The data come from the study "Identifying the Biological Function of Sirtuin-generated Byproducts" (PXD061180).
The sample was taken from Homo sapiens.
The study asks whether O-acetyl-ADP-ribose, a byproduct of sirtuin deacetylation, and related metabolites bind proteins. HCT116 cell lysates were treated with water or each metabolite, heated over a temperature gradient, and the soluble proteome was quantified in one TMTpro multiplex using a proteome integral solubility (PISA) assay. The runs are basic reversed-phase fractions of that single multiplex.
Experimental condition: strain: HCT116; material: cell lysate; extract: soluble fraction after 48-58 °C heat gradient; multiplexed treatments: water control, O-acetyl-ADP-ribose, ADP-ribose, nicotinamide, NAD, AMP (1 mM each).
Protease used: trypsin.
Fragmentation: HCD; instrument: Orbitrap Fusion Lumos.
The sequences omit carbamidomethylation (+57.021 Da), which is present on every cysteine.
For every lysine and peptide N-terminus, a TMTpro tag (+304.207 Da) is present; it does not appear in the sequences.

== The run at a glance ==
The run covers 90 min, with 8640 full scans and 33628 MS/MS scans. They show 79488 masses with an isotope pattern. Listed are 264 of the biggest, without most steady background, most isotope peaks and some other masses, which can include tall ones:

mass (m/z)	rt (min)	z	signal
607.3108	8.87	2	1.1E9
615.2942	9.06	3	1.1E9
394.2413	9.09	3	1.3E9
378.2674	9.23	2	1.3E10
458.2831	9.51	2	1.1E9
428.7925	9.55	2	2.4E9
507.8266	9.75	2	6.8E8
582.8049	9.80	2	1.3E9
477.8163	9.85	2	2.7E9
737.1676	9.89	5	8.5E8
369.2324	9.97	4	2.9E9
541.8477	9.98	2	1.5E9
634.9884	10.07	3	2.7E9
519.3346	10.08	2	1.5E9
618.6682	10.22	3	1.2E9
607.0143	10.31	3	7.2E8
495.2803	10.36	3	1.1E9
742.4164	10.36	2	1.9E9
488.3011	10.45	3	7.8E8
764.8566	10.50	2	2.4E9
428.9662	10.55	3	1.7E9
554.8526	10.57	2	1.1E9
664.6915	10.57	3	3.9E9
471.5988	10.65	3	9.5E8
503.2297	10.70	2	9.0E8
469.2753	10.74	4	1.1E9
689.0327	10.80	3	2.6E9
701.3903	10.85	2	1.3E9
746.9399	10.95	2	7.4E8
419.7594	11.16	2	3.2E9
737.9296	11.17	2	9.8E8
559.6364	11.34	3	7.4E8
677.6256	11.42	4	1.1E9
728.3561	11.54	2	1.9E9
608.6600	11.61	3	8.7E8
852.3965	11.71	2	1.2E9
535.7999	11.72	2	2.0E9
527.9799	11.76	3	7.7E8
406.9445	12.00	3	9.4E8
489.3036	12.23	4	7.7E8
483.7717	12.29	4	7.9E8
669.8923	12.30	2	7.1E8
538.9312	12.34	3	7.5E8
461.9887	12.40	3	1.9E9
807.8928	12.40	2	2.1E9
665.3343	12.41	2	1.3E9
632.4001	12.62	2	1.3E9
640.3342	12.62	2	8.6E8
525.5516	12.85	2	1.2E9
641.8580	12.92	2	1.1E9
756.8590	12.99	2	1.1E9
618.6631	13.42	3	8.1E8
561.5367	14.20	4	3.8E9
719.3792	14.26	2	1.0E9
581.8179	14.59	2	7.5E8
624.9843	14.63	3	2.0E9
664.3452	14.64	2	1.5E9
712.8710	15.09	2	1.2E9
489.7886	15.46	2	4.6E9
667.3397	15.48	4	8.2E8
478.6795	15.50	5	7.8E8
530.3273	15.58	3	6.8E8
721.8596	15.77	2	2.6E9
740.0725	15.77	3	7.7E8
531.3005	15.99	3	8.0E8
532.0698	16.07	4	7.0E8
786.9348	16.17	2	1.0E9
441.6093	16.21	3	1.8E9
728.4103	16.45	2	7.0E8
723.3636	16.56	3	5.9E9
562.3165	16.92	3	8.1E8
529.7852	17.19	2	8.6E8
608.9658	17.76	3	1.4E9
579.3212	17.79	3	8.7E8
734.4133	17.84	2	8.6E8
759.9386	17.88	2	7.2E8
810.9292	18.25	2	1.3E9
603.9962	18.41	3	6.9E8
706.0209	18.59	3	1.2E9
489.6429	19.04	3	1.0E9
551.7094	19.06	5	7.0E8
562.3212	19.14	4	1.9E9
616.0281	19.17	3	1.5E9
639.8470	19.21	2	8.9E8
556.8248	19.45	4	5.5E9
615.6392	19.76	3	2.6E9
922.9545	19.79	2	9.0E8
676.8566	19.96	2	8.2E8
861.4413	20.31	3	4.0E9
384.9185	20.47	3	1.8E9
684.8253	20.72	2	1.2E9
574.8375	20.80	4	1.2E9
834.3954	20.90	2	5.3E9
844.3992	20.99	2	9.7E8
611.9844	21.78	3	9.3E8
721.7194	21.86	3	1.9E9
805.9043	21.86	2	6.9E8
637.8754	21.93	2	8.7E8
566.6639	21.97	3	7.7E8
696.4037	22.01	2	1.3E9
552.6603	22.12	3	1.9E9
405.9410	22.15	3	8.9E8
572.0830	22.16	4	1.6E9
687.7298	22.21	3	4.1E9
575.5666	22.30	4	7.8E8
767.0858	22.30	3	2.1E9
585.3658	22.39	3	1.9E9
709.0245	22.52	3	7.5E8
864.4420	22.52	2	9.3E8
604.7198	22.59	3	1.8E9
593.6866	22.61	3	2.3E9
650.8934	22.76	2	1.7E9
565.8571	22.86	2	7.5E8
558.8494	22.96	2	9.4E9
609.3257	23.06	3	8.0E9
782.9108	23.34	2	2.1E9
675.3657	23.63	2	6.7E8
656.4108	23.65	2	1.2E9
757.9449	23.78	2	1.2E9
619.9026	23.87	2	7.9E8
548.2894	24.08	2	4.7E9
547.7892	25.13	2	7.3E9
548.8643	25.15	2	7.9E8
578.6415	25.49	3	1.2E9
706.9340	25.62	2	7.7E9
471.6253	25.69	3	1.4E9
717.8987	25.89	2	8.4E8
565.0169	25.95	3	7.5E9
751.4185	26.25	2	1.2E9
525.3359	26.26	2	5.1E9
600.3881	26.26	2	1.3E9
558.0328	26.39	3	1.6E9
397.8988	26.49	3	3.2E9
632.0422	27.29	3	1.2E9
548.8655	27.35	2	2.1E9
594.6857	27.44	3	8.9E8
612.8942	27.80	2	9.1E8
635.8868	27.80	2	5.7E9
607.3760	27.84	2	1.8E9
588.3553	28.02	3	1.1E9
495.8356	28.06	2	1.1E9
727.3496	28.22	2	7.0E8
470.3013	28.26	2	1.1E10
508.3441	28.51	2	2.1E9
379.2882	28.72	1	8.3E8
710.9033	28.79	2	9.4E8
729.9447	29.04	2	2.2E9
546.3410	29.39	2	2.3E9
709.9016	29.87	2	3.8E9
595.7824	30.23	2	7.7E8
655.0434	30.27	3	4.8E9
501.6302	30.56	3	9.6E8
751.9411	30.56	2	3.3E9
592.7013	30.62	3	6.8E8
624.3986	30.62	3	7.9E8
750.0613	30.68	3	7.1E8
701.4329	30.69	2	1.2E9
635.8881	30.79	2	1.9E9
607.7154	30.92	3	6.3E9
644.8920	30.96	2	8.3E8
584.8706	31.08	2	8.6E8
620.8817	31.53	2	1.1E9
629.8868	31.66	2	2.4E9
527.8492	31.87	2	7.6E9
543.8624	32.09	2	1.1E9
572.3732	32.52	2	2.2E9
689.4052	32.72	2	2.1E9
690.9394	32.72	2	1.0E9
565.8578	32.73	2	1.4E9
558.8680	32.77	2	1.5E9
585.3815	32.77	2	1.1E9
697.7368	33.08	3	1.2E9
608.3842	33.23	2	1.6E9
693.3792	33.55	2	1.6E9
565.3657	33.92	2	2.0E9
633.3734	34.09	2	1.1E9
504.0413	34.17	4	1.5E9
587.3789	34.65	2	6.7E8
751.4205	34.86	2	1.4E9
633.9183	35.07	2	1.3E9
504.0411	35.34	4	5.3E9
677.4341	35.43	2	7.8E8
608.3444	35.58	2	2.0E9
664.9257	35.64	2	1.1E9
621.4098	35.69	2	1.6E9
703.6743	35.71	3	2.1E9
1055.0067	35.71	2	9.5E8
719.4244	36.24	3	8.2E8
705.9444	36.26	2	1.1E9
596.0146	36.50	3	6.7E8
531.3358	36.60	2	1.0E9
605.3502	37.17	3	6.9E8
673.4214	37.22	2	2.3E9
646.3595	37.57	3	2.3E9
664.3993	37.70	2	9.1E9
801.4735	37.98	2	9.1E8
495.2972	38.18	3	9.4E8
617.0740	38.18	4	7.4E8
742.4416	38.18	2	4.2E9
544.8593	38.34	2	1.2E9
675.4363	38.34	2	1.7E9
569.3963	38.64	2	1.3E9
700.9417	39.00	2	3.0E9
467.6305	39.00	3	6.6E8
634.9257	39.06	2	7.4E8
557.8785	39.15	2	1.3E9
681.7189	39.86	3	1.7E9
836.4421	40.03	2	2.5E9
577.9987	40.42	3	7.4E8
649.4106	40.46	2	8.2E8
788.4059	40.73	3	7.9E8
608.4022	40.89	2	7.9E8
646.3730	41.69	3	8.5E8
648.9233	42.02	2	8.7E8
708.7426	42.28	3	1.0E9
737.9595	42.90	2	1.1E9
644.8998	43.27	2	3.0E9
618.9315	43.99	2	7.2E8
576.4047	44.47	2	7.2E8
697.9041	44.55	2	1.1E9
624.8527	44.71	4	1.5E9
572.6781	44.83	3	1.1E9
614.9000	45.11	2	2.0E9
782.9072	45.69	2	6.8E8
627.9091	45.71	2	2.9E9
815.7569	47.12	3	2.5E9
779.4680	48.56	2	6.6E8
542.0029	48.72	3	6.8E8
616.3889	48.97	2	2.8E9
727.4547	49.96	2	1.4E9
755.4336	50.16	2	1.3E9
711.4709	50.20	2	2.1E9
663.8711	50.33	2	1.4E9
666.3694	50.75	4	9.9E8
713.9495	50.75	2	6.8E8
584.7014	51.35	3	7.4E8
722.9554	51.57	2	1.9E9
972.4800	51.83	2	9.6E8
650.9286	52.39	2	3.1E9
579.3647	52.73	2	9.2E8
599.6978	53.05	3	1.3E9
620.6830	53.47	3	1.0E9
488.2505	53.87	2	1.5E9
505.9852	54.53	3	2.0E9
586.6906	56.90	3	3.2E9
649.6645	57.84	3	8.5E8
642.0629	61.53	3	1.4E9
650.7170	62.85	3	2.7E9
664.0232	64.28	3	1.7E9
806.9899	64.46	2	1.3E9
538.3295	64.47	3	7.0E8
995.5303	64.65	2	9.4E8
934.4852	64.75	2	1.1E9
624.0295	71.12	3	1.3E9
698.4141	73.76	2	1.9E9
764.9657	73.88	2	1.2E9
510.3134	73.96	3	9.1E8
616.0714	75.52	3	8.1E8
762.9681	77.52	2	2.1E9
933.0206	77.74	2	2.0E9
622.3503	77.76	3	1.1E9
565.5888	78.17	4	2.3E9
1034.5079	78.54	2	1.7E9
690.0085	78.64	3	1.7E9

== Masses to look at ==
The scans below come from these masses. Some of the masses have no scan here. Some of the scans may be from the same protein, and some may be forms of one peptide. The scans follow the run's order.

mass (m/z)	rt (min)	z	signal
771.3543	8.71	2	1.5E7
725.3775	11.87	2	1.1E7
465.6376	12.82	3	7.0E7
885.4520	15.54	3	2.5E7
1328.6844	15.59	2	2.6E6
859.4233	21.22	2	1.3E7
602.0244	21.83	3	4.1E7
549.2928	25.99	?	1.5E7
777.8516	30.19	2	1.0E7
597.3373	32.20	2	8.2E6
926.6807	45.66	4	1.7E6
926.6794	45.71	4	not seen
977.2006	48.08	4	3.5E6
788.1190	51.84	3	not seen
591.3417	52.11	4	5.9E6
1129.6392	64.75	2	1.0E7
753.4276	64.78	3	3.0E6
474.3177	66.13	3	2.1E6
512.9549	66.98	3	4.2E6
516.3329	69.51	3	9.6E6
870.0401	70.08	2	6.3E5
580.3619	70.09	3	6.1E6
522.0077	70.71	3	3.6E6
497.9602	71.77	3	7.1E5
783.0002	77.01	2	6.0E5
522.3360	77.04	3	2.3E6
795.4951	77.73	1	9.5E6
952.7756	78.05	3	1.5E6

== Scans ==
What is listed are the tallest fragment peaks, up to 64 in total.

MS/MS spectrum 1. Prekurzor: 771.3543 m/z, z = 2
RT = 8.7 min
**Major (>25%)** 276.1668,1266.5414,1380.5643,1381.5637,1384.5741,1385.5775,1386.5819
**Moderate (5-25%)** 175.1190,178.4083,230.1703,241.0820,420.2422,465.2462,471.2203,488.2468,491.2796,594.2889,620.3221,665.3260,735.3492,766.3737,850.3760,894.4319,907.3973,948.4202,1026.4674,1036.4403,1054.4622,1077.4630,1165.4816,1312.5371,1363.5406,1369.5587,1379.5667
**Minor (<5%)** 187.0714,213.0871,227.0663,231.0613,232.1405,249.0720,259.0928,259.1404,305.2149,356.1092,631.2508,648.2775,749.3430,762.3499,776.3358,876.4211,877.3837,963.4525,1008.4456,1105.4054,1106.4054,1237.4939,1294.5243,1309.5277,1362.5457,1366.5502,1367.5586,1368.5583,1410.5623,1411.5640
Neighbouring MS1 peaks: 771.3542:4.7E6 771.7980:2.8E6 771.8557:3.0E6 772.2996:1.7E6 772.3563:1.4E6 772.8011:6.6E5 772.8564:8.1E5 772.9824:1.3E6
Top hit: CEATQCPDTR
Estimated probability: 99%
Protein: Importin subunit beta-1 (KPNB1, Q14974)
Assignments: 175.12 = y1+ +R | 276.17 = y2+ +T | 488.25 = y4+ +PD | 648.28 = y5+ +C | 776.34 = y6+ +Q | 877.38 = y7+ +T | 948.42 = y8+ +A | 1077.46 = y9+ +E | 465.25 = b1+ +C | 594.29 = b2+ +E | 665.33 = b3+ +A | 766.37 = b4+ +T | 894.43 = b5+ +Q | 1054.46 = b6+ +C | 1266.54 = b8+ +PD | 259.14 = y2-NH3+ | 471.22 = y4-NH3+ | 631.25 = y5-NH3+ | 876.42 = b5-H2O+ | 1026.47 = a6+ | 762.35 = prec-H2O++ | 213.09 = PD internal | 305.21 = tag ion

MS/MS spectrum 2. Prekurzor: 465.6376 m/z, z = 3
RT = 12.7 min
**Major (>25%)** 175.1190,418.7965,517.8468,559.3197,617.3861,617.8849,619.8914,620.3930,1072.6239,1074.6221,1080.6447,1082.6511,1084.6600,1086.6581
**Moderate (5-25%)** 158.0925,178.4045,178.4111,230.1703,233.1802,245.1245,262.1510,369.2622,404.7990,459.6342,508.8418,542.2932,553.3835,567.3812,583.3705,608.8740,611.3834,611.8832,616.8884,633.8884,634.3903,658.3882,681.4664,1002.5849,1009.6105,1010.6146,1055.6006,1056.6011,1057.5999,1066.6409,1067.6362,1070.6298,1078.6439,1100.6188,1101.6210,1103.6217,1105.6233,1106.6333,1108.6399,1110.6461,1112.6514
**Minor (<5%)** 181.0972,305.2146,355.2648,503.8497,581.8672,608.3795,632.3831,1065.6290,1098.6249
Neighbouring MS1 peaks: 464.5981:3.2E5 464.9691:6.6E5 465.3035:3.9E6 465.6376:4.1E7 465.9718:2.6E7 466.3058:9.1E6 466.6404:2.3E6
Top hit: KVPTVSR
Estimated probability: 98%
Protein: Vesicle-trafficking protein SEC22b (SEC22B, O75396)
Assignments: 175.12 = y1+ +R | 262.15 = y2+ +S | 559.32 = y5+ +PTV | 658.39 = y6+ +V | 369.26 = b1++ +K | 418.80 = b2++ +V | 517.85 = b4++ +PT | 567.38 = b5++ +V | 158.09 = y1-NH3+ | 245.12 = y2-NH3+ | 542.29 = y5-NH3+ | 508.84 = b4-H2O++ | 459.63 = prec-H2O+++ | 305.21 = tag ion

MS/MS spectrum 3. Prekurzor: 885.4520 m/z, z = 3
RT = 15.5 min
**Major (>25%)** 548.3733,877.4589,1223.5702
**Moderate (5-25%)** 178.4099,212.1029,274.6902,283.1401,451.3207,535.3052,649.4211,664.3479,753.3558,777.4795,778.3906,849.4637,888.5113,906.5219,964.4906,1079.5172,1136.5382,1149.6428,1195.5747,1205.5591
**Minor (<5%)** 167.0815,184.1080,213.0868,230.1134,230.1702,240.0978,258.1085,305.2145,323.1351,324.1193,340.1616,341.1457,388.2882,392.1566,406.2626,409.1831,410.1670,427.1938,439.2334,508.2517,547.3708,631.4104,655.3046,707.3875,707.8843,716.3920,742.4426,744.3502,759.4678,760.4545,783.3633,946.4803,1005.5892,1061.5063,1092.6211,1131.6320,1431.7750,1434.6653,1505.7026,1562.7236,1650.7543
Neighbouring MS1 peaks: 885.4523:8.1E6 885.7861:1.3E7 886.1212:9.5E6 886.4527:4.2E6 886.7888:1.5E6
Top hit: TEENVSDGSPNAGSVEQTPK
Estimated probability: 99%
Protein: Cyclin-dependent kinase inhibitor 1B (CDKN1B, P46527)
Assignments: 451.32 = y1+ +K | 548.37 = y2+ +P | 274.69 = y2++ | 649.42 = y3+ +T | 777.48 = y4+ +Q | 906.52 = y5+ +E | 1005.59 = y6+ +V | 1092.62 = y7+ +S | 1149.64 = y8+ +G | 1431.78 = y11+ +PNA | 716.39 = y11++ | 406.26 = b1+ +T | 535.31 = b2+ +E | 664.35 = b3+ +E | 778.39 = b4+ +N | 877.46 = b5+ +V | 964.49 = b6+ +S | 1079.52 = b7+ +D | 1136.54 = b8+ +G | 1223.57 = b9+ +S | 1434.67 = b11+ +PN | 1505.70 = b12+ +A | 1562.72 = b13+ +G | 631.41 = y3-H2O+ | 759.47 = y4-H2O+ | 760.45 = y4-NH3+ | 888.51 = y5-H2O+ | 1131.63 = y8-H2O+ | 707.39 = y11-H2O++ | 707.88 = y11-NH3++ | 946.48 = b6-H2O+ | 1061.51 = b7-H2O+ | 1205.56 = b9-H2O+ | 849.46 = a5+ | 1195.57 = a9+ | 184.11 = PN-CO internal | 212.10 = PN internal | 230.11 = QT internal | 240.10 = EQ-H2O internal | 258.11 = EQ internal | 283.14 = PNA internal | 340.16 = PNAG internal | 427.19 = PNAGS internal | 305.21 = tag ion

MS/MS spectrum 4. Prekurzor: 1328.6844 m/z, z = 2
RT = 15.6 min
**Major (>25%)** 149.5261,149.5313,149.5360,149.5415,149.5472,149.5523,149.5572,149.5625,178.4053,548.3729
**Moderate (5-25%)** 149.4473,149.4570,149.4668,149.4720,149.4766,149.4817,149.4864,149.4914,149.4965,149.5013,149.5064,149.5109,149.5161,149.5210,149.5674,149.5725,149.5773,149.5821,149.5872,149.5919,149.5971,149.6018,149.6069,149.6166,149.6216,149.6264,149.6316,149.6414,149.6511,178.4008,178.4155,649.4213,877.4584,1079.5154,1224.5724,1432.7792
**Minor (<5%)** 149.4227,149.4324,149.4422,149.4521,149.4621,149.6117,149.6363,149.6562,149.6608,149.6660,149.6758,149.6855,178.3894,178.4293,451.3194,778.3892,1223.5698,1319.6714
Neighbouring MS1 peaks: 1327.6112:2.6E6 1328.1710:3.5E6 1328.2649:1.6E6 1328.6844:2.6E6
Top hit: TEENVSDGSPNAGSVEQTPK at M+2
Estimated probability: 65%
Protein: Cyclin-dependent kinase inhibitor 1B (CDKN1B, P46527), if the peptide is right
Assignments: 451.32 = y1+ +K | 548.37 = y2+ +P | 649.42 = y3+ +T | 778.39 = b4+ | 877.46 = b5+ +V | 1079.52 = b7+ +SD | 1223.57 = b9+ +GS | 1224.57 = b9+ isotope

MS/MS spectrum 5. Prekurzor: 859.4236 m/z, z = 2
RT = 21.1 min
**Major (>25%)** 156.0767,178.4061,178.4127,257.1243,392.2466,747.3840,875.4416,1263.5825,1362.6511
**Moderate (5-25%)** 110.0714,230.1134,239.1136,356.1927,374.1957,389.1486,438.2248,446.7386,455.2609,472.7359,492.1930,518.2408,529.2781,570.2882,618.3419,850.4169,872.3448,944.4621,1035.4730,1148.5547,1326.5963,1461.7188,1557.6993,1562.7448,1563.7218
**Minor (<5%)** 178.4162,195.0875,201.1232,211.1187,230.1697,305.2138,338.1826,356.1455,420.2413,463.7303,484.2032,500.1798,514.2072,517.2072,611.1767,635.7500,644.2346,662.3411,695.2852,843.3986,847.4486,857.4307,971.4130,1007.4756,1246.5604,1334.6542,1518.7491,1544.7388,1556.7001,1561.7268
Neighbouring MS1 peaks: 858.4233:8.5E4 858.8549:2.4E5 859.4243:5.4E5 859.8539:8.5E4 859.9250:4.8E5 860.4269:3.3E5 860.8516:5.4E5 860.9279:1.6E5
Top hit: SPEEQCLDVVTH
Estimated probability: 99%
Protein: Urokinase plasminogen activator surface receptor (PLAUR, Q03405)
Assignments: 156.08 = y1+ +H | 257.12 = y2+ +T | 356.19 = y3+ +V | 455.26 = y4+ +V | 570.29 = y5+ +D | 843.40 = y7+ +CL | 1326.60 = y11+ | 392.25 = b1+ +S | 618.34 = b3+ +PE | 747.38 = b4+ +E | 875.44 = b5+ +Q | 1035.47 = b6+ +C | 1148.55 = b7+ +L | 1263.58 = b8+ +D | 1362.65 = b9+ +V | 1461.72 = b10+ +V | 239.11 = y2-H2O+ | 338.18 = y3-H2O+ | 857.43 = b5-H2O+ | 1246.56 = b8-NH3+ | 847.45 = a5+ | 1007.48 = a6+ | 1334.65 = a9+ | 850.42 = prec-H2O++ | 201.12 = VT internal | 356.15 = PEE internal | 389.15 = CLD internal | 484.20 = PEEQ internal | 517.21 = QCLD internal | 644.23 = PEEQC internal | 110.07 = imm H | 305.21 = tag ion

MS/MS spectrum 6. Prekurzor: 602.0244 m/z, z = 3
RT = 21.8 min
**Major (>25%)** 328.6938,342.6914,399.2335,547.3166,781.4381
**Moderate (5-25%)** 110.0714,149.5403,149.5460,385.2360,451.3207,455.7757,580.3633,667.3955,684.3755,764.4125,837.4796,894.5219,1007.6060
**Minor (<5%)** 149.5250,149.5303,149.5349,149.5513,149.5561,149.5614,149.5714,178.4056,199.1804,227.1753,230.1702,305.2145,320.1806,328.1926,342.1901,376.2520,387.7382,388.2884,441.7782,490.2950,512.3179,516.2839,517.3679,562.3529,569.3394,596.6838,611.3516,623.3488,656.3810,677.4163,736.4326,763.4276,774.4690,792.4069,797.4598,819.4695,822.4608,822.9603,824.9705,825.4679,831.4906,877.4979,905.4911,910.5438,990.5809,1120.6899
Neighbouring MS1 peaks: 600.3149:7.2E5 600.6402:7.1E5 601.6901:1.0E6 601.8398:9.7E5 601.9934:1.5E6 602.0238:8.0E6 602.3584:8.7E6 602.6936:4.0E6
Top hit: ANGHLLLNSEK
Estimated probability: 99%
Protein: Leucine--tRNA ligase, cytoplasmic (LARS1, Q9P2J5)
Assignments: 451.32 = y1+ +K | 580.36 = y2+ +E | 667.40 = y3+ +S | 781.44 = y4+ +N | 894.52 = y5+ +L | 1007.61 = y6+ +L | 1120.69 = y7+ +L | 376.25 = b1+ +A | 490.30 = b2+ +N | 547.32 = b3+ +G | 684.38 = b4+ +H | 342.69 = b4++ | 797.46 = b5+ +L | 399.23 = b5++ | 910.54 = b6+ +L | 455.78 = b6++ | 512.32 = b7++ +L | 569.34 = b8++ +N | 562.35 = y2-H2O+ | 763.43 = y4-H2O+ | 764.41 = y4-NH3+ | 877.50 = y5-NH3+ | 990.58 = y6-NH3+ | 656.38 = a4+ | 199.18 = LL-CO internal | 227.18 = LL internal | 110.07 = imm H | 305.21 = tag ion

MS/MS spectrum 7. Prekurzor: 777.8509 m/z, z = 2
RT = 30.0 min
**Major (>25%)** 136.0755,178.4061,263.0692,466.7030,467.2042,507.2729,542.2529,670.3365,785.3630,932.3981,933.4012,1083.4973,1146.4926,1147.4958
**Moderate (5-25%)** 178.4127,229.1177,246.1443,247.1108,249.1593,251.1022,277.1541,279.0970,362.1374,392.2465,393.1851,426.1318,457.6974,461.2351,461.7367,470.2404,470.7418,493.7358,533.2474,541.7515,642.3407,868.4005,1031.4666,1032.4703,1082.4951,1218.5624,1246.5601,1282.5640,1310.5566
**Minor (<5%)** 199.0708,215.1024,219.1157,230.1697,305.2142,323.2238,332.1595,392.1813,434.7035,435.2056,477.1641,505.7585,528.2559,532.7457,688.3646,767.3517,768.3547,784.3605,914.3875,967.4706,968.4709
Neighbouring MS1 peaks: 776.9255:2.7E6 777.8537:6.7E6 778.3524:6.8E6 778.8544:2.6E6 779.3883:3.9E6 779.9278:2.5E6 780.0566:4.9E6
Top hit: SDYDM[+15.9949]VDYLN
Estimated probability: 99%
Protein: Importin subunit beta-1 (KPNB1, Q14974)
Assignments: 246.14 = y2+ +LN | 392.25 = b1+ +S | 507.27 = b2+ +D | 670.34 = b3+ +Y | 785.36 = b4+ +D | 932.40 = b5+ +M[+15.9949] | 1031.47 = b6+ +V | 1146.49 = b7+ +D | 229.12 = y2-NH3+ | 392.18 = y3-NH3+ | 767.35 = b4-H2O+ | 868.40 = b5-CH4SO+ | 914.39 = b5-H2O+ | 967.47 = b6-CH4SO+ | 1082.50 = b7-CH4SO+ | 642.34 = a3+ | 362.14 = DM[+15.9949]V internal | 426.13 = YDM[+15.9949] internal | 477.16 = DM[+15.9949]VD internal | 136.08 = imm Y | 305.21 = tag ion | 933.40 = b5+ isotope | 968.47 = b6-CH4SO+ isotope | 1032.47 = b6+ isotope

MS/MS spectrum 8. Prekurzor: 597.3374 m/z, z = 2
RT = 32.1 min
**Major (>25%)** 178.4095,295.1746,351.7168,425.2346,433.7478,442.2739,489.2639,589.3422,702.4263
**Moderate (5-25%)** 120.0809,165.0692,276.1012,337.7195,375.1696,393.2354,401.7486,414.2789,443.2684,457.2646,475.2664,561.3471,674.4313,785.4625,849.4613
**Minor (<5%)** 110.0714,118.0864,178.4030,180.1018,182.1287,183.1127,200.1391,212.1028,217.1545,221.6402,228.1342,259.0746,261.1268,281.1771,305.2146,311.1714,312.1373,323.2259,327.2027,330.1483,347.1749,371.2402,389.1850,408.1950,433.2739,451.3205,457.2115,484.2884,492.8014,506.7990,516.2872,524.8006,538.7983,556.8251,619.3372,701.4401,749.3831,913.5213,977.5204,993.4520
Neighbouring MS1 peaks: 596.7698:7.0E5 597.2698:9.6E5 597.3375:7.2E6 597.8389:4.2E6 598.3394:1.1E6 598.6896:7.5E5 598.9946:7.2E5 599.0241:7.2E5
Top hit: HFIM[+15.9949]QVV
Estimated probability: 99%
Protein: Importin subunit beta-1 (KPNB1, Q14974)
Assignments: 118.09 = y1+ +V | 217.15 = y2+ +V | 442.27 = b1+ +H | 589.34 = b2+ +F | 702.43 = b3+ +I | 849.46 = b4+ +M[+15.9949] | 425.23 = b4++ | 977.52 = b5+ +Q | 489.26 = b5++ | 538.80 = b6++ +V | 327.20 = y3-H2O+ | 785.46 = b4-CH4SO+ | 913.52 = b5-CH4SO+ | 414.28 = a1+ | 561.35 = a2+ | 674.43 = a3+ | 200.14 = QV-CO internal | 228.13 = QV internal | 261.13 = IM[+15.9949] internal | 276.10 = M[+15.9949]Q internal | 375.17 = M[+15.9949]QV internal | 389.19 = IM[+15.9949]Q internal | 408.20 = FIM[+15.9949] internal | 110.07 = imm H | 120.08 = imm F | 305.21 = tag ion

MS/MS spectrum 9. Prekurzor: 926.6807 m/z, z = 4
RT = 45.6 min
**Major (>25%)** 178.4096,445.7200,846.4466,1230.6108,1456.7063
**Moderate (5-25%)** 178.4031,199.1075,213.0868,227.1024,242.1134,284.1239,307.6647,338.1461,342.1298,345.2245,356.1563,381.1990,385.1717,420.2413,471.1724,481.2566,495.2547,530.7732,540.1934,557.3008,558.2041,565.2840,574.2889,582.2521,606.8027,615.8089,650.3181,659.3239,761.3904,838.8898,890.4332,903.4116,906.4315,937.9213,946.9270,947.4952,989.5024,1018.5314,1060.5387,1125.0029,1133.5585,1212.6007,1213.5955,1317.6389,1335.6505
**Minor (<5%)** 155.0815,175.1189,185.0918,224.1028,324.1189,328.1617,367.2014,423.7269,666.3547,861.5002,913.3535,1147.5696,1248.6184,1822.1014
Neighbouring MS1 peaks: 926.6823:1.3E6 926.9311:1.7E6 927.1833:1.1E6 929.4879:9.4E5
Top hit: DHGFEVASTSPEDESPGSNPEPDATPFQEGLR
Estimated probability: 99%
Protein: Caspase-9 (CASP9, P55211)
Assignments: 175.12 = y1+ +R | 345.22 = y3+ +GL | 846.45 = y7+ | 423.73 = y7++ | 947.50 = y8+ +T | 1018.53 = y9+ +A | 1133.56 = y10+ +D | 1230.61 = y11+ +P | 615.81 = y11++ | 1456.71 = y13+ +PE | 906.43 = y17++ | 420.24 = b1+ +D | 557.30 = b2+ +H | 307.66 = b3++ +G | 761.39 = b4+ +F | 381.20 = b4++ | 890.43 = b5+ +E | 445.72 = b5++ | 989.50 = b6+ +V | 495.25 = b6++ | 1060.54 = b7+ +A | 530.77 = b7++ | 1147.57 = b8+ +S | 574.29 = b8++ | 1248.62 = b9+ +T | 1335.65 = b10+ +S | 838.89 = b13++ +PED | 903.41 = b14++ +E | 946.93 = b15++ +S | 1212.60 = y11-H2O+ | 1213.60 = y11-NH3+ | 606.80 = y11-H2O++ | 565.28 = b8-H2O++ | 1317.64 = b10-H2O+ | 659.32 = b10-H2O++ | 937.92 = b15-H2O++ | 155.08 = PG internal | 185.09 = SP internal | 199.11 = TP internal | 213.09 = PD internal | 224.10 = SPG-H2O internal | 227.10 = PE internal | 242.11 = SPG internal | 284.12 = PDA internal | 324.12 = PED-H2O internal | 342.13 = PED internal | 356.16 = PGSN internal | 385.17 = PDAT internal | 471.17 = PEDE internal | 558.20 = PEDES internal | 582.25 = PGSNPE internal

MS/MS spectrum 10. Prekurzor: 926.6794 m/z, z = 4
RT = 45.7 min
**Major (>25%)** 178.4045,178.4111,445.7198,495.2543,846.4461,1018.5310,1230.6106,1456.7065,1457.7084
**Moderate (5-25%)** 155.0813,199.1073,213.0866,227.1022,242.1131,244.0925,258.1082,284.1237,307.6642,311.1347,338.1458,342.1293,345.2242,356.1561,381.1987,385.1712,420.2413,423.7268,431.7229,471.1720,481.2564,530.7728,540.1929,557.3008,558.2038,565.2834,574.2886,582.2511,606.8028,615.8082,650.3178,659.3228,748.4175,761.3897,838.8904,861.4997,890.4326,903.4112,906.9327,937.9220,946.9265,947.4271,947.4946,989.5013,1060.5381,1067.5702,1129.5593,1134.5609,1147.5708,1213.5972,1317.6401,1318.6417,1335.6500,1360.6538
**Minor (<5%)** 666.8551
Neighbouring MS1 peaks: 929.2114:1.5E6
The same precursor as scan 9 and at about the same time. Shared peaks include that scan's y3+, y7+, y7++, y8+, y9+, y11+, y11++ and y13+.
Top hit: DHGFEVASTSPEDESPGSNPEPDATPFQEGLR
Estimated probability: 99%
Protein: Caspase-9 (CASP9, P55211)
Assignments: 345.22 = y3+ +GLR | 846.45 = y7+ | 423.73 = y7++ | 947.49 = y8+ +T | 1018.53 = y9+ +A | 1230.61 = y11+ +PD | 615.81 = y11++ | 1456.71 = y13+ +PE | 420.24 = b1+ +D | 557.30 = b2+ +H | 307.66 = b3++ +G | 761.39 = b4+ +F | 381.20 = b4++ | 890.43 = b5+ +E | 445.72 = b5++ | 989.50 = b6+ +V | 495.25 = b6++ | 1060.54 = b7+ +A | 530.77 = b7++ | 1147.57 = b8+ +S | 574.29 = b8++ | 1335.65 = b10+ +TS | 838.89 = b13++ +PED | 903.41 = b14++ +E | 946.93 = b15++ +S | 606.80 = y11-H2O++ | 1129.56 = b8-H2O+ | 565.28 = b8-H2O++ | 1317.64 = b10-H2O+ | 659.32 = b10-H2O++ | 937.92 = b15-H2O++ | 155.08 = PG internal | 199.11 = TP internal | 213.09 = PD internal | 227.10 = PE internal | 242.11 = SPG internal | 258.11 = QE internal | 284.12 = PDA internal | 342.13 = PED internal | 356.16 = PGSN internal | 385.17 = PDAT internal | 471.17 = PEDE internal | 558.20 = PEDES internal | 582.25 = PGSNPE internal | 947.43 = b15++ isotope | 1318.64 = b10-H2O+ isotope | 1457.71 = y13+ isotope

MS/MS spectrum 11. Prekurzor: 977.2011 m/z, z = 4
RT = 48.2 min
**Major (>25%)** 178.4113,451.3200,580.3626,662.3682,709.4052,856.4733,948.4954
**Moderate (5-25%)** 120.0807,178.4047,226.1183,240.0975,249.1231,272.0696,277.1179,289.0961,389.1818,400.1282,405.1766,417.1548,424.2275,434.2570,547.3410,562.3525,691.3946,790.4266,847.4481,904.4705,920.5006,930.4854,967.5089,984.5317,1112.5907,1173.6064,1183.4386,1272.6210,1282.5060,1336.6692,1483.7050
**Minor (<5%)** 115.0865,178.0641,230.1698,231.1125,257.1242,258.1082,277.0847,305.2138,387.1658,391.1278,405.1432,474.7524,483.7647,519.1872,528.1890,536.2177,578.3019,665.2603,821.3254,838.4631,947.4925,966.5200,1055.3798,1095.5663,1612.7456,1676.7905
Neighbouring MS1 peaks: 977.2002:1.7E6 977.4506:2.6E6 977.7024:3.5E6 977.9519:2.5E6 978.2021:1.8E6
Top hit: ELDQGTPQYM[+15.9949]ENM[+15.9949]EQVFEQCQQFEEK
Estimated probability: 99%
Protein: Protein kinase C and casein kinase substrate in neurons protein 2 (PACSIN2, Q9UNF0)
Assignments: 451.32 = y1+ +K | 580.36 = y2+ +E | 709.41 = y3+ +E | 856.47 = y4+ +F | 984.53 = y5+ +Q | 1112.59 = y6+ +Q | 1272.62 = y7+ +C | 1676.79 = y10+ +FEQ | 434.26 = b1+ +E | 547.34 = b2+ +L | 662.37 = b3+ +D | 790.43 = b4+ +Q | 847.45 = b5+ +G | 948.50 = b6+ +T | 1173.61 = b8+ +PQ | 1336.67 = b9+ +Y | 1483.71 = b10+ +M[+15.9949] | 1612.75 = b11+ +E | 562.35 = y2-H2O+ | 691.39 = y3-H2O+ | 838.46 = y4-H2O+ | 966.52 = y5-H2O+ | 967.51 = y5-NH3+ | 483.76 = y5-H2O++ | 1095.57 = y6-NH3+ | 930.49 = b6-H2O+ | 920.50 = a6+ | 226.12 = PQ internal | 240.10 = EQ-H2O internal | 249.12 = FE-CO internal | 257.12 = QQ internal | 258.11 = EQ internal | 277.08 = M[+15.9949]E internal | 277.12 = FE internal | 289.10 = QC internal | 387.17 = FEQ-H2O internal | 389.18 = PQY internal | 391.13 = M[+15.9949]EN internal | 405.14 = M[+15.9949]EQ internal | 405.18 = FEQ internal | 417.15 = QCQ internal | 519.19 = NM[+15.9949]EQ internal | 536.22 = PQYM[+15.9949] internal | 665.26 = PQYM[+15.9949]E internal | 120.08 = imm F | 305.21 = tag ion

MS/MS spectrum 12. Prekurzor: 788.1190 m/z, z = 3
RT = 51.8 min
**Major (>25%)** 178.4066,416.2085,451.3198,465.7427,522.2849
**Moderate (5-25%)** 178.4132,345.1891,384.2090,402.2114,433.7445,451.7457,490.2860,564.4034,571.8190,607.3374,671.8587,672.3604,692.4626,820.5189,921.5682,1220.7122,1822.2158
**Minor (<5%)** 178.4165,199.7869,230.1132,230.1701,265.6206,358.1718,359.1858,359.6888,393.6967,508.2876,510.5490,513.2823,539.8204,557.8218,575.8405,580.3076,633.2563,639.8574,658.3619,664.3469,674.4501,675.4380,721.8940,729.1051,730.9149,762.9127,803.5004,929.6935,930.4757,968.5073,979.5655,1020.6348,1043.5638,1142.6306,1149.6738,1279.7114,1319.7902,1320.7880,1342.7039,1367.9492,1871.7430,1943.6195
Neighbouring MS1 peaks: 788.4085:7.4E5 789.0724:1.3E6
Top hit: M[+15.9949]QHNVLVAEVTQQLK
Estimated probability: 99%
Protein: Cullin-3 (CUL3, Q13618)
Assignments: 451.32 = y1+ +K | 564.40 = y2+ +L | 692.46 = y3+ +Q | 820.52 = y4+ +Q | 921.57 = y5+ +T | 1020.63 = y6+ +V | 1149.67 = y7+ +E | 1220.71 = y8+ +A | 1319.79 = y9+ +V | 580.31 = b2+ +M[+15.9949]Q | 359.19 = b3++ +H | 416.21 = b4++ +N | 930.48 = b5+ +V | 465.74 = b5++ | 1043.56 = b6+ +L | 522.28 = b6++ | 1142.63 = b7+ +V | 571.82 = b7++ | 607.34 = b8++ +A | 1342.70 = b9+ +E | 671.86 = b9++ | 674.45 = y3-H2O+ | 675.44 = y3-NH3+ | 803.50 = y4-NH3+ | 979.57 = b6-CH4SO+ | 513.28 = b6-H2O++ | 762.91 = b11-H2O++ | 230.11 = TQ internal | 358.17 = TQQ internal | 672.36 = b9++ isotope

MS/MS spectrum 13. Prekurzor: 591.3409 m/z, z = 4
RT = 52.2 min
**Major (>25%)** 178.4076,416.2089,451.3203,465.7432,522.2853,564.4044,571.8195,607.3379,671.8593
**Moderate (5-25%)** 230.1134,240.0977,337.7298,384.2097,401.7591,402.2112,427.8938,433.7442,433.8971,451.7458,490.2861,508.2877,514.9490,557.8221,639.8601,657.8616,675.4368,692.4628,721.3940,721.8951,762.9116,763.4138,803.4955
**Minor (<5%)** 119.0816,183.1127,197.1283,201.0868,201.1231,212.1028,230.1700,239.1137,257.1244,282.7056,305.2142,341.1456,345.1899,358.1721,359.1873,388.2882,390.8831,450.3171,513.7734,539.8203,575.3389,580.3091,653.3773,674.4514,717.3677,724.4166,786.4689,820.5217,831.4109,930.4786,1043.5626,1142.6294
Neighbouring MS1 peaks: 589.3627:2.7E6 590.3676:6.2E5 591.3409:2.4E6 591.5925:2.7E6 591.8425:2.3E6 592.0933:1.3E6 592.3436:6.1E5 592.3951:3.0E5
Same neutral mass as scan 12, at another charge and at about the same time. Shared peaks include scan 12's b7+, b7++, b8++, b9++, y1+, y2+, y3+ and y4+.
Top hit: M[+15.9949]QHNVLVAEVTQQLK
Estimated probability: 99%
Protein: Cullin-3 (CUL3, Q13618)
Assignments: 451.32 = y1+ +K | 564.40 = y2+ +L | 282.71 = y2++ | 692.46 = y3+ +Q | 820.52 = y4+ +Q | 575.34 = y7++ +EVT | 580.31 = b2+ +M[+15.9949]Q | 717.37 = b3+ +H | 359.19 = b3++ | 831.41 = b4+ +N | 416.21 = b4++ | 930.48 = b5+ +V | 465.74 = b5++ | 1043.56 = b6+ +L | 522.29 = b6++ | 1142.63 = b7+ +V | 571.82 = b7++ | 607.34 = b8++ +A | 671.86 = b9++ +E | 721.39 = b10++ +V | 674.45 = y3-H2O+ | 675.44 = y3-NH3+ | 803.50 = y4-NH3+ | 513.77 = b6-NH3++ | 762.91 = b11-H2O++ | 183.11 = VT-H2O internal | 201.09 = AE internal | 201.12 = VT internal | 212.10 = TQ-H2O internal | 230.11 = TQ internal | 257.12 = QQ internal | 358.17 = TQQ internal | 305.21 = tag ion | 721.90 = b10++ isotope | 763.41 = b11-H2O++ isotope

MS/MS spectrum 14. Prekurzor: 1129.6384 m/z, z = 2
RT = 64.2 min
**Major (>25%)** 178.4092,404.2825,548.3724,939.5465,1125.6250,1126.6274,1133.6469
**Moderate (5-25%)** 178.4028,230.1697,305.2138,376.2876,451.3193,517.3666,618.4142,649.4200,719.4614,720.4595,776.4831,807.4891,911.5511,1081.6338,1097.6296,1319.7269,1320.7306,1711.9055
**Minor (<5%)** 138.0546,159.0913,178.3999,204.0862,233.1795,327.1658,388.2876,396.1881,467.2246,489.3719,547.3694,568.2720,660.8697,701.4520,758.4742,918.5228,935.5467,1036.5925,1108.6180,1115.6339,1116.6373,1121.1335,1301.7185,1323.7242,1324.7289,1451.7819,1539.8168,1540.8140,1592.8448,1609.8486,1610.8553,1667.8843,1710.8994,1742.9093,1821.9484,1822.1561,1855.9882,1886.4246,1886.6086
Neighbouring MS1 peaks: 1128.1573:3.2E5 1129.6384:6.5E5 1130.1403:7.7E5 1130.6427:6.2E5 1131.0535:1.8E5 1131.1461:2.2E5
Top hit: VLTTGYWPTQSATPK
Estimated probability: 99%
Protein: Cullin-3 (CUL3, Q13618)
Assignments: 451.32 = y1+ +K | 548.37 = y2+ +P | 649.42 = y3+ +T | 720.46 = y4+ +A | 807.49 = y5+ +S | 935.55 = y6+ +Q | 1036.59 = y7+ +T | 1133.65 = y8+ +P | 1319.73 = y9+ +W | 1539.82 = y11+ +GY | 404.28 = b1+ +V | 517.37 = b2+ +L | 618.41 = b3+ +T | 719.46 = b4+ +T | 776.48 = b5+ +G | 939.55 = b6+ +Y | 1125.63 = b7+ +W | 1323.72 = b9+ +PT | 1451.78 = b10+ +Q | 1609.85 = b12+ +SA | 1710.90 = b13+ +T | 918.52 = y6-NH3+ | 1115.63 = y8-H2O+ | 1301.72 = y9-H2O+ | 701.45 = b4-H2O+ | 758.47 = b5-H2O+ | 376.29 = a1+ | 489.37 = a2+ | 911.55 = a6+ | 1097.63 = a7+ | 1121.13 = prec-NH3++ | 327.17 = PTQ internal | 159.09 = imm W | 305.21 = tag ion | 1116.64 = y8-H2O+ isotope | 1126.63 = b7+ isotope | 1320.73 = y9+ isotope | 1540.81 = y11+ isotope | 1610.86 = b12+ isotope

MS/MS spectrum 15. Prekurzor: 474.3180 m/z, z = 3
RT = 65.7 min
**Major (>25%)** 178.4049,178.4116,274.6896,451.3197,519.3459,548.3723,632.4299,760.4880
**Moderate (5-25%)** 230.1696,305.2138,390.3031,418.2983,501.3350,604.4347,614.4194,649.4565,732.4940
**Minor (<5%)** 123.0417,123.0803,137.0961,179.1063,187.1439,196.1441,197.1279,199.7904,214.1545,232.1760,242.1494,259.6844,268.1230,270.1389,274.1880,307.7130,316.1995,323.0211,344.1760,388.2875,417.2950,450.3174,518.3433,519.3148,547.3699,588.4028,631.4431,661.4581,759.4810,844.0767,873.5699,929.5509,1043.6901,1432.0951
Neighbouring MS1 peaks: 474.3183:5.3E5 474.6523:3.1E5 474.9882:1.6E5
Top hit: ITIQIPK
Estimated probability: 80%
Other contenders: LTIQLPK, probability 15%
Protein: Mediator of RNA polymerase II transcription subunit 1 (MED1, Q15648) (or a close relative)
Assignments under the best match: 451.32 = y1+ +K | 548.37 = y2+ +P | 274.69 = y2++ | 661.46 = y3+ +I | 418.30 = b1+ +I | 519.35 = b2+ +T | 632.43 = b3+ +I | 760.49 = b4+ +Q | 873.57 = b5+ +I | 501.34 = b2-H2O+ | 614.42 = b3-H2O+ | 390.30 = a1+ | 604.43 = a3+ | 732.49 = a4+ | 214.15 = IQ-CO internal | 242.15 = IQ internal | 305.21 = tag ion

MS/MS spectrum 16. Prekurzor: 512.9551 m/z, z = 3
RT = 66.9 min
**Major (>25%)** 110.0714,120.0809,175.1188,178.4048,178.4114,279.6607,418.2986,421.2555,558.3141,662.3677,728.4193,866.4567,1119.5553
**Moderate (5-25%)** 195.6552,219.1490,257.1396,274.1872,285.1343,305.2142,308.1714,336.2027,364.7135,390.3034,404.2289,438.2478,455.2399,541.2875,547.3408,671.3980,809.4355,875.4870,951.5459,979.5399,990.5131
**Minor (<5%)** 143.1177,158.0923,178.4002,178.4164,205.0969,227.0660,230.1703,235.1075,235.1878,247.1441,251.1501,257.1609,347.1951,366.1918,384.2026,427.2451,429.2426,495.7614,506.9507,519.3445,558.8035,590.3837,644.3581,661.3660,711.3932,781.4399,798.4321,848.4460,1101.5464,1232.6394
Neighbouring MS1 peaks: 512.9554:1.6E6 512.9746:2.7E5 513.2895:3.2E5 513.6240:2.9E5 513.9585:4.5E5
Top hit: IEDFGLHFVR
Estimated probability: 99%
Protein: Inositol polyphosphate 5-phosphatase K (INPP5K, Q9BT40)
Assignments: 175.12 = y1+ +R | 274.19 = y2+ +V | 421.26 = y3+ +F | 558.31 = y4+ +H | 279.66 = y4++ | 671.40 = y5+ +L | 336.20 = y5++ | 728.42 = y6+ +G | 364.71 = y6++ | 875.49 = y7+ +F | 438.25 = y7++ | 990.51 = y8+ +D | 495.76 = y8++ | 1119.56 = y9+ +E | 418.30 = b1+ +I | 547.34 = b2+ +E | 662.37 = b3+ +D | 809.44 = b4+ +F | 866.46 = b5+ +G | 979.54 = b6+ +L | 558.80 = b7++ +H | 158.09 = y1-NH3+ | 257.16 = y2-NH3+ | 404.23 = y3-NH3+ | 541.29 = y4-NH3+ | 711.39 = y6-NH3+ | 1101.55 = y9-H2O+ | 644.36 = b3-H2O+ | 848.45 = b5-H2O+ | 390.30 = a1+ | 519.34 = a2+ | 781.44 = a4+ | 951.55 = a6+ | 506.95 = prec-H2O+++ | 205.10 = FG internal | 219.15 = FV-CO internal | 247.14 = FV internal | 251.15 = LH internal | 257.14 = HF-CO internal | 285.13 = HF internal | 308.17 = GLH internal | 384.20 = HFV internal | 455.24 = FGLH internal | 110.07 = imm H | 120.08 = imm F | 305.21 = tag ion

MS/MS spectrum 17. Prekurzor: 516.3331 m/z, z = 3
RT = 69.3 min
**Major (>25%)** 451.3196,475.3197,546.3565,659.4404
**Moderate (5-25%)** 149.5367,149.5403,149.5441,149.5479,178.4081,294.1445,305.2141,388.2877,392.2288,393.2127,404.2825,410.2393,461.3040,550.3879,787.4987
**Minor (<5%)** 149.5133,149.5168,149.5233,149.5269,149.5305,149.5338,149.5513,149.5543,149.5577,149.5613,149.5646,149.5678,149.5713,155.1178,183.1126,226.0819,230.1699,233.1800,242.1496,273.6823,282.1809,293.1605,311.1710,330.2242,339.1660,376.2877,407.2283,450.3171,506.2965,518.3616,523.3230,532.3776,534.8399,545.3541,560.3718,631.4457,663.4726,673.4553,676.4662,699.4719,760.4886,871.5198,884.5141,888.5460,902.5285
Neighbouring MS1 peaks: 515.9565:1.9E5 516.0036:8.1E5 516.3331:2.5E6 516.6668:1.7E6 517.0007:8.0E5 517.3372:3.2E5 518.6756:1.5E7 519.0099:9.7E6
Top hit: VAALQN[-17.0265]LVK
Estimated probability: 90%
Protein: Importin subunit beta-1 (KPNB1, Q14974)
Assignments: 451.32 = y1+ +K | 550.39 = y2+ +V | 663.47 = y3+ +L | 760.49 = y4+ +N[-17.0265] | 888.55 = y5+ +Q | 404.28 = b1+ +V | 475.32 = b2+ +A | 546.36 = b3+ +A | 659.44 = b4+ +L | 787.50 = b5+ +Q | 884.51 = b6+ +N[-17.0265] | 532.38 = y2-H2O+ | 871.52 = y5-NH3+ | 376.29 = a1+ | 518.36 = a3+ | 631.45 = a4+ | 226.08 = QN[-17.0265] internal | 242.15 = LQ internal | 339.17 = LQN[-17.0265] internal | 305.21 = tag ion

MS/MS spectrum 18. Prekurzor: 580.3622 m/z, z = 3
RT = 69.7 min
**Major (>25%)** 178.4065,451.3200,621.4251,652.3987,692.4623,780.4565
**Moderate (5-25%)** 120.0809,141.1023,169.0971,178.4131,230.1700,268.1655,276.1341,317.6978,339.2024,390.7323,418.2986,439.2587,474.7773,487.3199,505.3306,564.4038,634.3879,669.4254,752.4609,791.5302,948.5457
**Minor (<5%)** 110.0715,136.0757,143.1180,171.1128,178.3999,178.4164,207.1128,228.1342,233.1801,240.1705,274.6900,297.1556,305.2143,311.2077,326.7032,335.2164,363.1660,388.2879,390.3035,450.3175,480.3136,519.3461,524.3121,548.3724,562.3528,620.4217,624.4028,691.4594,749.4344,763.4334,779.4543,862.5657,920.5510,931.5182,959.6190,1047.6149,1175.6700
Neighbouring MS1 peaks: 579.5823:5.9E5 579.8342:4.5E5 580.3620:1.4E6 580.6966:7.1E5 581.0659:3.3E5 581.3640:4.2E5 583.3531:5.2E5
Top hit: ISFQPAVAGIK
Estimated probability: 99%
Protein: Integral membrane protein 2C (ITM2C, Q9NQX7)
Assignments: 451.32 = y1+ +K | 564.40 = y2+ +I | 621.43 = y3+ +G | 692.46 = y4+ +A | 791.53 = y5+ +V | 862.57 = y6+ +A | 959.62 = y7+ +P | 480.31 = y7++ | 418.30 = b1+ +I | 505.33 = b2+ +S | 652.40 = b3+ +F | 780.46 = b4+ +Q | 948.55 = b6+ +PA | 1047.61 = b7+ +V | 1175.67 = b9+ +AG | 487.32 = b2-H2O+ | 634.39 = b3-H2O+ | 763.43 = b4-NH3+ | 931.52 = b6-NH3+ | 390.30 = a1+ | 624.40 = a3+ | 752.46 = a4+ | 920.55 = a6+ | 141.10 = PA-CO internal | 143.12 = AV-CO internal | 169.10 = PA internal | 171.11 = AV internal | 228.13 = VAG internal | 268.17 = PAV internal | 276.13 = FQ internal | 297.16 = QPA internal | 339.20 = PAVA internal | 363.17 = SFQ internal | 120.08 = imm F | 305.21 = tag ion

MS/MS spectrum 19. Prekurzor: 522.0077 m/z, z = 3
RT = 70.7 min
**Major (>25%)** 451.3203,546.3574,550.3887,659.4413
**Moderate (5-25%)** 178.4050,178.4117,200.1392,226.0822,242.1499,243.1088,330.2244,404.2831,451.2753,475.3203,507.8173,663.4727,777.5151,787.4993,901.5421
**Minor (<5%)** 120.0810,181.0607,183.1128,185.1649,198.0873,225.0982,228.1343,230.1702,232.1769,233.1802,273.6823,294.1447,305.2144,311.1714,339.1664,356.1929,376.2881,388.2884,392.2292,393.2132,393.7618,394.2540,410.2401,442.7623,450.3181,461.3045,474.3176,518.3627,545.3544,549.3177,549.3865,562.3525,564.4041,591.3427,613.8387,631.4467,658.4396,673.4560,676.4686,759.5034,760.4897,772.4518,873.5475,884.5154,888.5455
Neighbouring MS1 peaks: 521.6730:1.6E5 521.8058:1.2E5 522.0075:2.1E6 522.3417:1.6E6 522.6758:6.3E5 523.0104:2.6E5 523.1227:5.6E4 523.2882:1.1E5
Against scan 17, the neutral mass is about 17.02 Da heavier. Shared peaks include that scan's b1+, b2+, b3+, b4+, b5+, y1+, y2+ and y3+. Moved by the same mass: scan 17's b6+ to 901.54, y4+ to 777.52.
Top hit: VAALQNLVK
Estimated probability: 99%
Protein: Importin subunit beta-1 (KPNB1, Q14974)
Assignments: 451.32 = y1+ +K | 550.39 = y2+ +V | 663.47 = y3+ +L | 777.52 = y4+ +N | 545.35 = y7++ +ALQ | 404.28 = b1+ +V | 475.32 = b2+ +A | 546.36 = b3+ +A | 659.44 = b4+ +L | 787.50 = b5+ +Q | 901.54 = b6+ +N | 759.50 = y4-H2O+ | 760.49 = y4-NH3+ | 888.55 = y5-NH3+ | 884.52 = b6-NH3+ | 376.29 = a1+ | 518.36 = a3+ | 631.45 = a4+ | 873.55 = a6+ | 200.14 = NL-CO internal | 228.13 = NL internal | 242.15 = LQ internal | 243.11 = QN internal | 356.19 = LQN internal | 305.21 = tag ion

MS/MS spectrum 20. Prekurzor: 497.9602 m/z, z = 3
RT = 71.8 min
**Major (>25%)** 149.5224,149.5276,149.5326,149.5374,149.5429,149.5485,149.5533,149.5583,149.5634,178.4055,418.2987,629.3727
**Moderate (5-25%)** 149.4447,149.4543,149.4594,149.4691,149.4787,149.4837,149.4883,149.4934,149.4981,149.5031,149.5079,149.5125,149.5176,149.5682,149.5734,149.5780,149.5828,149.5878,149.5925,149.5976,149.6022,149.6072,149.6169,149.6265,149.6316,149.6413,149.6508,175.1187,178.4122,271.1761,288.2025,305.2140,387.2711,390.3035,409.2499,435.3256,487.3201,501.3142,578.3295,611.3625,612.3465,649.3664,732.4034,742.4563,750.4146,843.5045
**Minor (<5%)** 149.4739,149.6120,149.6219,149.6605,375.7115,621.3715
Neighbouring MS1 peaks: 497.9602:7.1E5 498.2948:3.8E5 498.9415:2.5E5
Top hit: LCATLQNVLR
Estimated probability: 99%
Protein: Importin subunit beta-1 (KPNB1, Q14974)
Assignments: 175.12 = y1+ +R | 288.20 = y2+ +L | 387.27 = y3+ +V | 501.31 = y4+ +N | 629.37 = y5+ +Q | 742.46 = y6+ +L | 843.50 = y7+ +T | 418.30 = b1+ +L | 578.33 = b2+ +C | 649.37 = b3+ +A | 750.41 = b4+ +T | 271.18 = y2-NH3+ | 612.35 = y5-NH3+ | 732.40 = b4-H2O+ | 390.30 = a1+ | 621.37 = a3+ | 305.21 = tag ion

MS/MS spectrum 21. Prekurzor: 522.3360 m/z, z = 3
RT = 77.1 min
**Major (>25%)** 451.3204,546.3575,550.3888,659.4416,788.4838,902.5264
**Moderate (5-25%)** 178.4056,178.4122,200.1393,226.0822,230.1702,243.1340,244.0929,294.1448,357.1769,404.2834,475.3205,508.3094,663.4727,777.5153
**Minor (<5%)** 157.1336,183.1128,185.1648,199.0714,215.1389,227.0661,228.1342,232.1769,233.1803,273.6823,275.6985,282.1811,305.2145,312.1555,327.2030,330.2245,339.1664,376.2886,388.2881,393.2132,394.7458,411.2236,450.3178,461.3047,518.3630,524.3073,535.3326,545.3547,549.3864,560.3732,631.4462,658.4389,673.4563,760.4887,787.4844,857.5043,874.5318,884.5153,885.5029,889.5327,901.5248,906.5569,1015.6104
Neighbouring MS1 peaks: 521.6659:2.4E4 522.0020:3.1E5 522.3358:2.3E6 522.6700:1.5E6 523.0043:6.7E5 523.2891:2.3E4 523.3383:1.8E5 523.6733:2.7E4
Compared with scan 19, this peptide measures about 0.98 Da heavier. Shared peaks include scan 19's b1+, b2+, b3+, b4+, y1+, y2+, y3+ and y4+. Shifted by that mass: that scan's b5+ to 788.48, b6+ to 902.53.
Top hit: VAALQ[+0.9840]NLVK
Estimated probability: 99%
Protein: Importin subunit beta-1 (KPNB1, Q14974)
Assignments: 451.32 = y1+ +K | 550.39 = y2+ +V | 275.70 = y2++ | 663.47 = y3+ +L | 777.52 = y4+ +N | 906.56 = y5+ +Q[+0.9840] | 404.28 = b1+ +V | 475.32 = b2+ +A | 546.36 = b3+ +A | 659.44 = b4+ +L | 788.48 = b5+ +Q[+0.9840] | 902.53 = b6+ +N | 1015.61 = b7+ +L | 760.49 = y4-NH3+ | 889.53 = y5-NH3+ | 884.52 = b6-H2O+ | 885.50 = b6-NH3+ | 376.29 = a1+ | 518.36 = a3+ | 631.45 = a4+ | 874.53 = a6+ | 200.14 = NL-CO internal | 215.14 = LQ[+0.9840]-CO internal | 228.13 = NL internal | 243.13 = LQ[+0.9840] internal | 244.09 = Q[+0.9840]N internal | 327.20 = NLV internal | 357.18 = LQ[+0.9840]N internal | 305.21 = tag ion

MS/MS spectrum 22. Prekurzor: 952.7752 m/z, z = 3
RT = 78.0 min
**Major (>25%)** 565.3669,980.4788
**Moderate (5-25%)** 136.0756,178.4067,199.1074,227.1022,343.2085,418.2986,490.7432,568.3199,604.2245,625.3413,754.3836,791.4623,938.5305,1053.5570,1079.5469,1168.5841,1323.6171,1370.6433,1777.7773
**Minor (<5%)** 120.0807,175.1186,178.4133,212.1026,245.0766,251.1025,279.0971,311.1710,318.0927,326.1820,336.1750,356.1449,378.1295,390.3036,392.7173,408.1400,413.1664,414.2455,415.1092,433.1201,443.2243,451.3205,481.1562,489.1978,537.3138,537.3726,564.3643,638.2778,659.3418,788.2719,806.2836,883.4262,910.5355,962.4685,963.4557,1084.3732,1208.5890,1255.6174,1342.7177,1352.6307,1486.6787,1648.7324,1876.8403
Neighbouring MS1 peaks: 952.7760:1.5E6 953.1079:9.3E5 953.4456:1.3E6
Top hit: LFPEFDDSDYDEVPEEGPGAPAR
Estimated probability: 99%
Protein: Arf-GAP with Rho-GAP domain, ANK repeat and PH domain-containing protein 1 (ARAP1, Q96P48)
Assignments: 175.12 = y1+ +R | 343.21 = y3+ +PA | 414.25 = y4+ +A | 568.32 = y6+ +PG | 625.34 = y7+ +G | 754.38 = y8+ +E | 883.43 = y9+ +E | 980.48 = y10+ +P | 490.74 = y10++ | 1079.55 = y11+ +V | 1208.59 = y12+ +E | 1323.62 = y13+ +D | 1486.68 = y14+ +Y | 418.30 = b1+ +L | 565.37 = b2+ +F | 791.46 = b4+ +PE | 938.53 = b5+ +F | 1053.56 = b6+ +D | 1168.58 = b7+ +D | 1255.62 = b8+ +S | 1370.64 = b9+ +D | 1648.73 = b11+ +YD | 1777.78 = b12+ +E | 1876.84 = b13+ +V | 326.18 = y3-NH3+ | 962.47 = y10-H2O+ | 963.46 = y10-NH3+ | 1352.63 = b9-H2O+ | 390.30 = a1+ | 537.37 = a2+ | 910.54 = a5+ | 199.11 = PE-CO internal | 212.10 = GPG internal | 227.10 = PE internal | 245.08 = DE internal | 251.10 = DY-CO internal | 279.10 = DY internal | 318.09 = DDS internal | 356.14 = PEE internal | 378.13 = FDD internal | 408.14 = YDE internal | 413.17 = PEEG internal | 433.12 = DDSD internal | 481.16 = DSDY internal | 489.20 = PEFD internal | 604.22 = PEFDD internal | 120.08 = imm F | 136.08 = imm Y

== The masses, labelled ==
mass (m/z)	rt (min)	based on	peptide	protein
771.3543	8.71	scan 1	CEATQCPDTR	KPNB1
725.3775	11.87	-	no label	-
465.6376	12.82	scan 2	KVPTVSR	SEC22B
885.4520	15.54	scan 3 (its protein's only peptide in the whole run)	TEENVSDGSPNAGSVEQTPK	CDKN1B (rests on one peptide)
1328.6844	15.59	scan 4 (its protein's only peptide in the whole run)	TEENVSDGSPNAGSVEQTPK at M+2 (uncertain)	CDKN1B, if the peptide is right (rests on one peptide)
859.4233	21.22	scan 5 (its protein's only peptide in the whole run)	SPEEQCLDVVTH	PLAUR (rests on one peptide)
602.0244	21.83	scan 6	ANGHLLLNSEK	LARS1
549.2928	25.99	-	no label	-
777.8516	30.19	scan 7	SDYDM[+15.9949]VDYLN	KPNB1
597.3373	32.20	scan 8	HFIM[+15.9949]QVV	KPNB1
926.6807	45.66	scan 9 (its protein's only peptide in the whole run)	DHGFEVASTSPEDESPGSNPEPDATPFQEGLR	CASP9 (rests on one peptide)
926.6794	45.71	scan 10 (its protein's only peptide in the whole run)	DHGFEVASTSPEDESPGSNPEPDATPFQEGLR	CASP9 (rests on one peptide)
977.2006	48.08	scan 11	ELDQGTPQYM[+15.9949]ENM[+15.9949]EQVFEQCQQFEEK	PACSIN2
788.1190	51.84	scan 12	M[+15.9949]QHNVLVAEVTQQLK	CUL3
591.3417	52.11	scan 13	M[+15.9949]QHNVLVAEVTQQLK	CUL3
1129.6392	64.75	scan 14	VLTTGYWPTQSATPK	CUL3
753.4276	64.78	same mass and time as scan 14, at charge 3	VLTTGYWPTQSATPK	CUL3
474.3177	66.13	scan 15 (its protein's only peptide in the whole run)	ITIQIPK (I or L uncertain)	MED1 (or a close relative) (rests on one peptide)
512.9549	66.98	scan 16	IEDFGLHFVR	INPP5K
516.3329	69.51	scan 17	VAALQN[-17.0265]LVK	KPNB1
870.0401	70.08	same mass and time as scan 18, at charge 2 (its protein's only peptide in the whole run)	ISFQPAVAGIK	ITM2C (rests on one peptide)
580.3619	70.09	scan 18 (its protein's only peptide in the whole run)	ISFQPAVAGIK	ITM2C (rests on one peptide)
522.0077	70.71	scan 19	VAALQNLVK	KPNB1
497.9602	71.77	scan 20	LCATLQNVLR	KPNB1
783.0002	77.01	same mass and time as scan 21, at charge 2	VAALQ[+0.9840]NLVK	KPNB1
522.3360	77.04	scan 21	VAALQ[+0.9840]NLVK	KPNB1
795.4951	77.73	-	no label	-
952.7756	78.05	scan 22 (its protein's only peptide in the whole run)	LFPEFDDSDYDEVPEEGPGAPAR	ARAP1 (rests on one peptide)

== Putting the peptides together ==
- Scans 1, 7, 8, 17, 19, 20 and 21: 5 peptides of Importin subunit beta-1 (KPNB1, Q14974). These scans cover residues 216-232, 235-243, 584-593 and 750-759 of its 876 residues.
- Scans 12, 13 and 14: 2 peptides of Cullin-3 (CUL3, Q13618). These scans cover residues 507-521 and 717-731 of its 768 residues.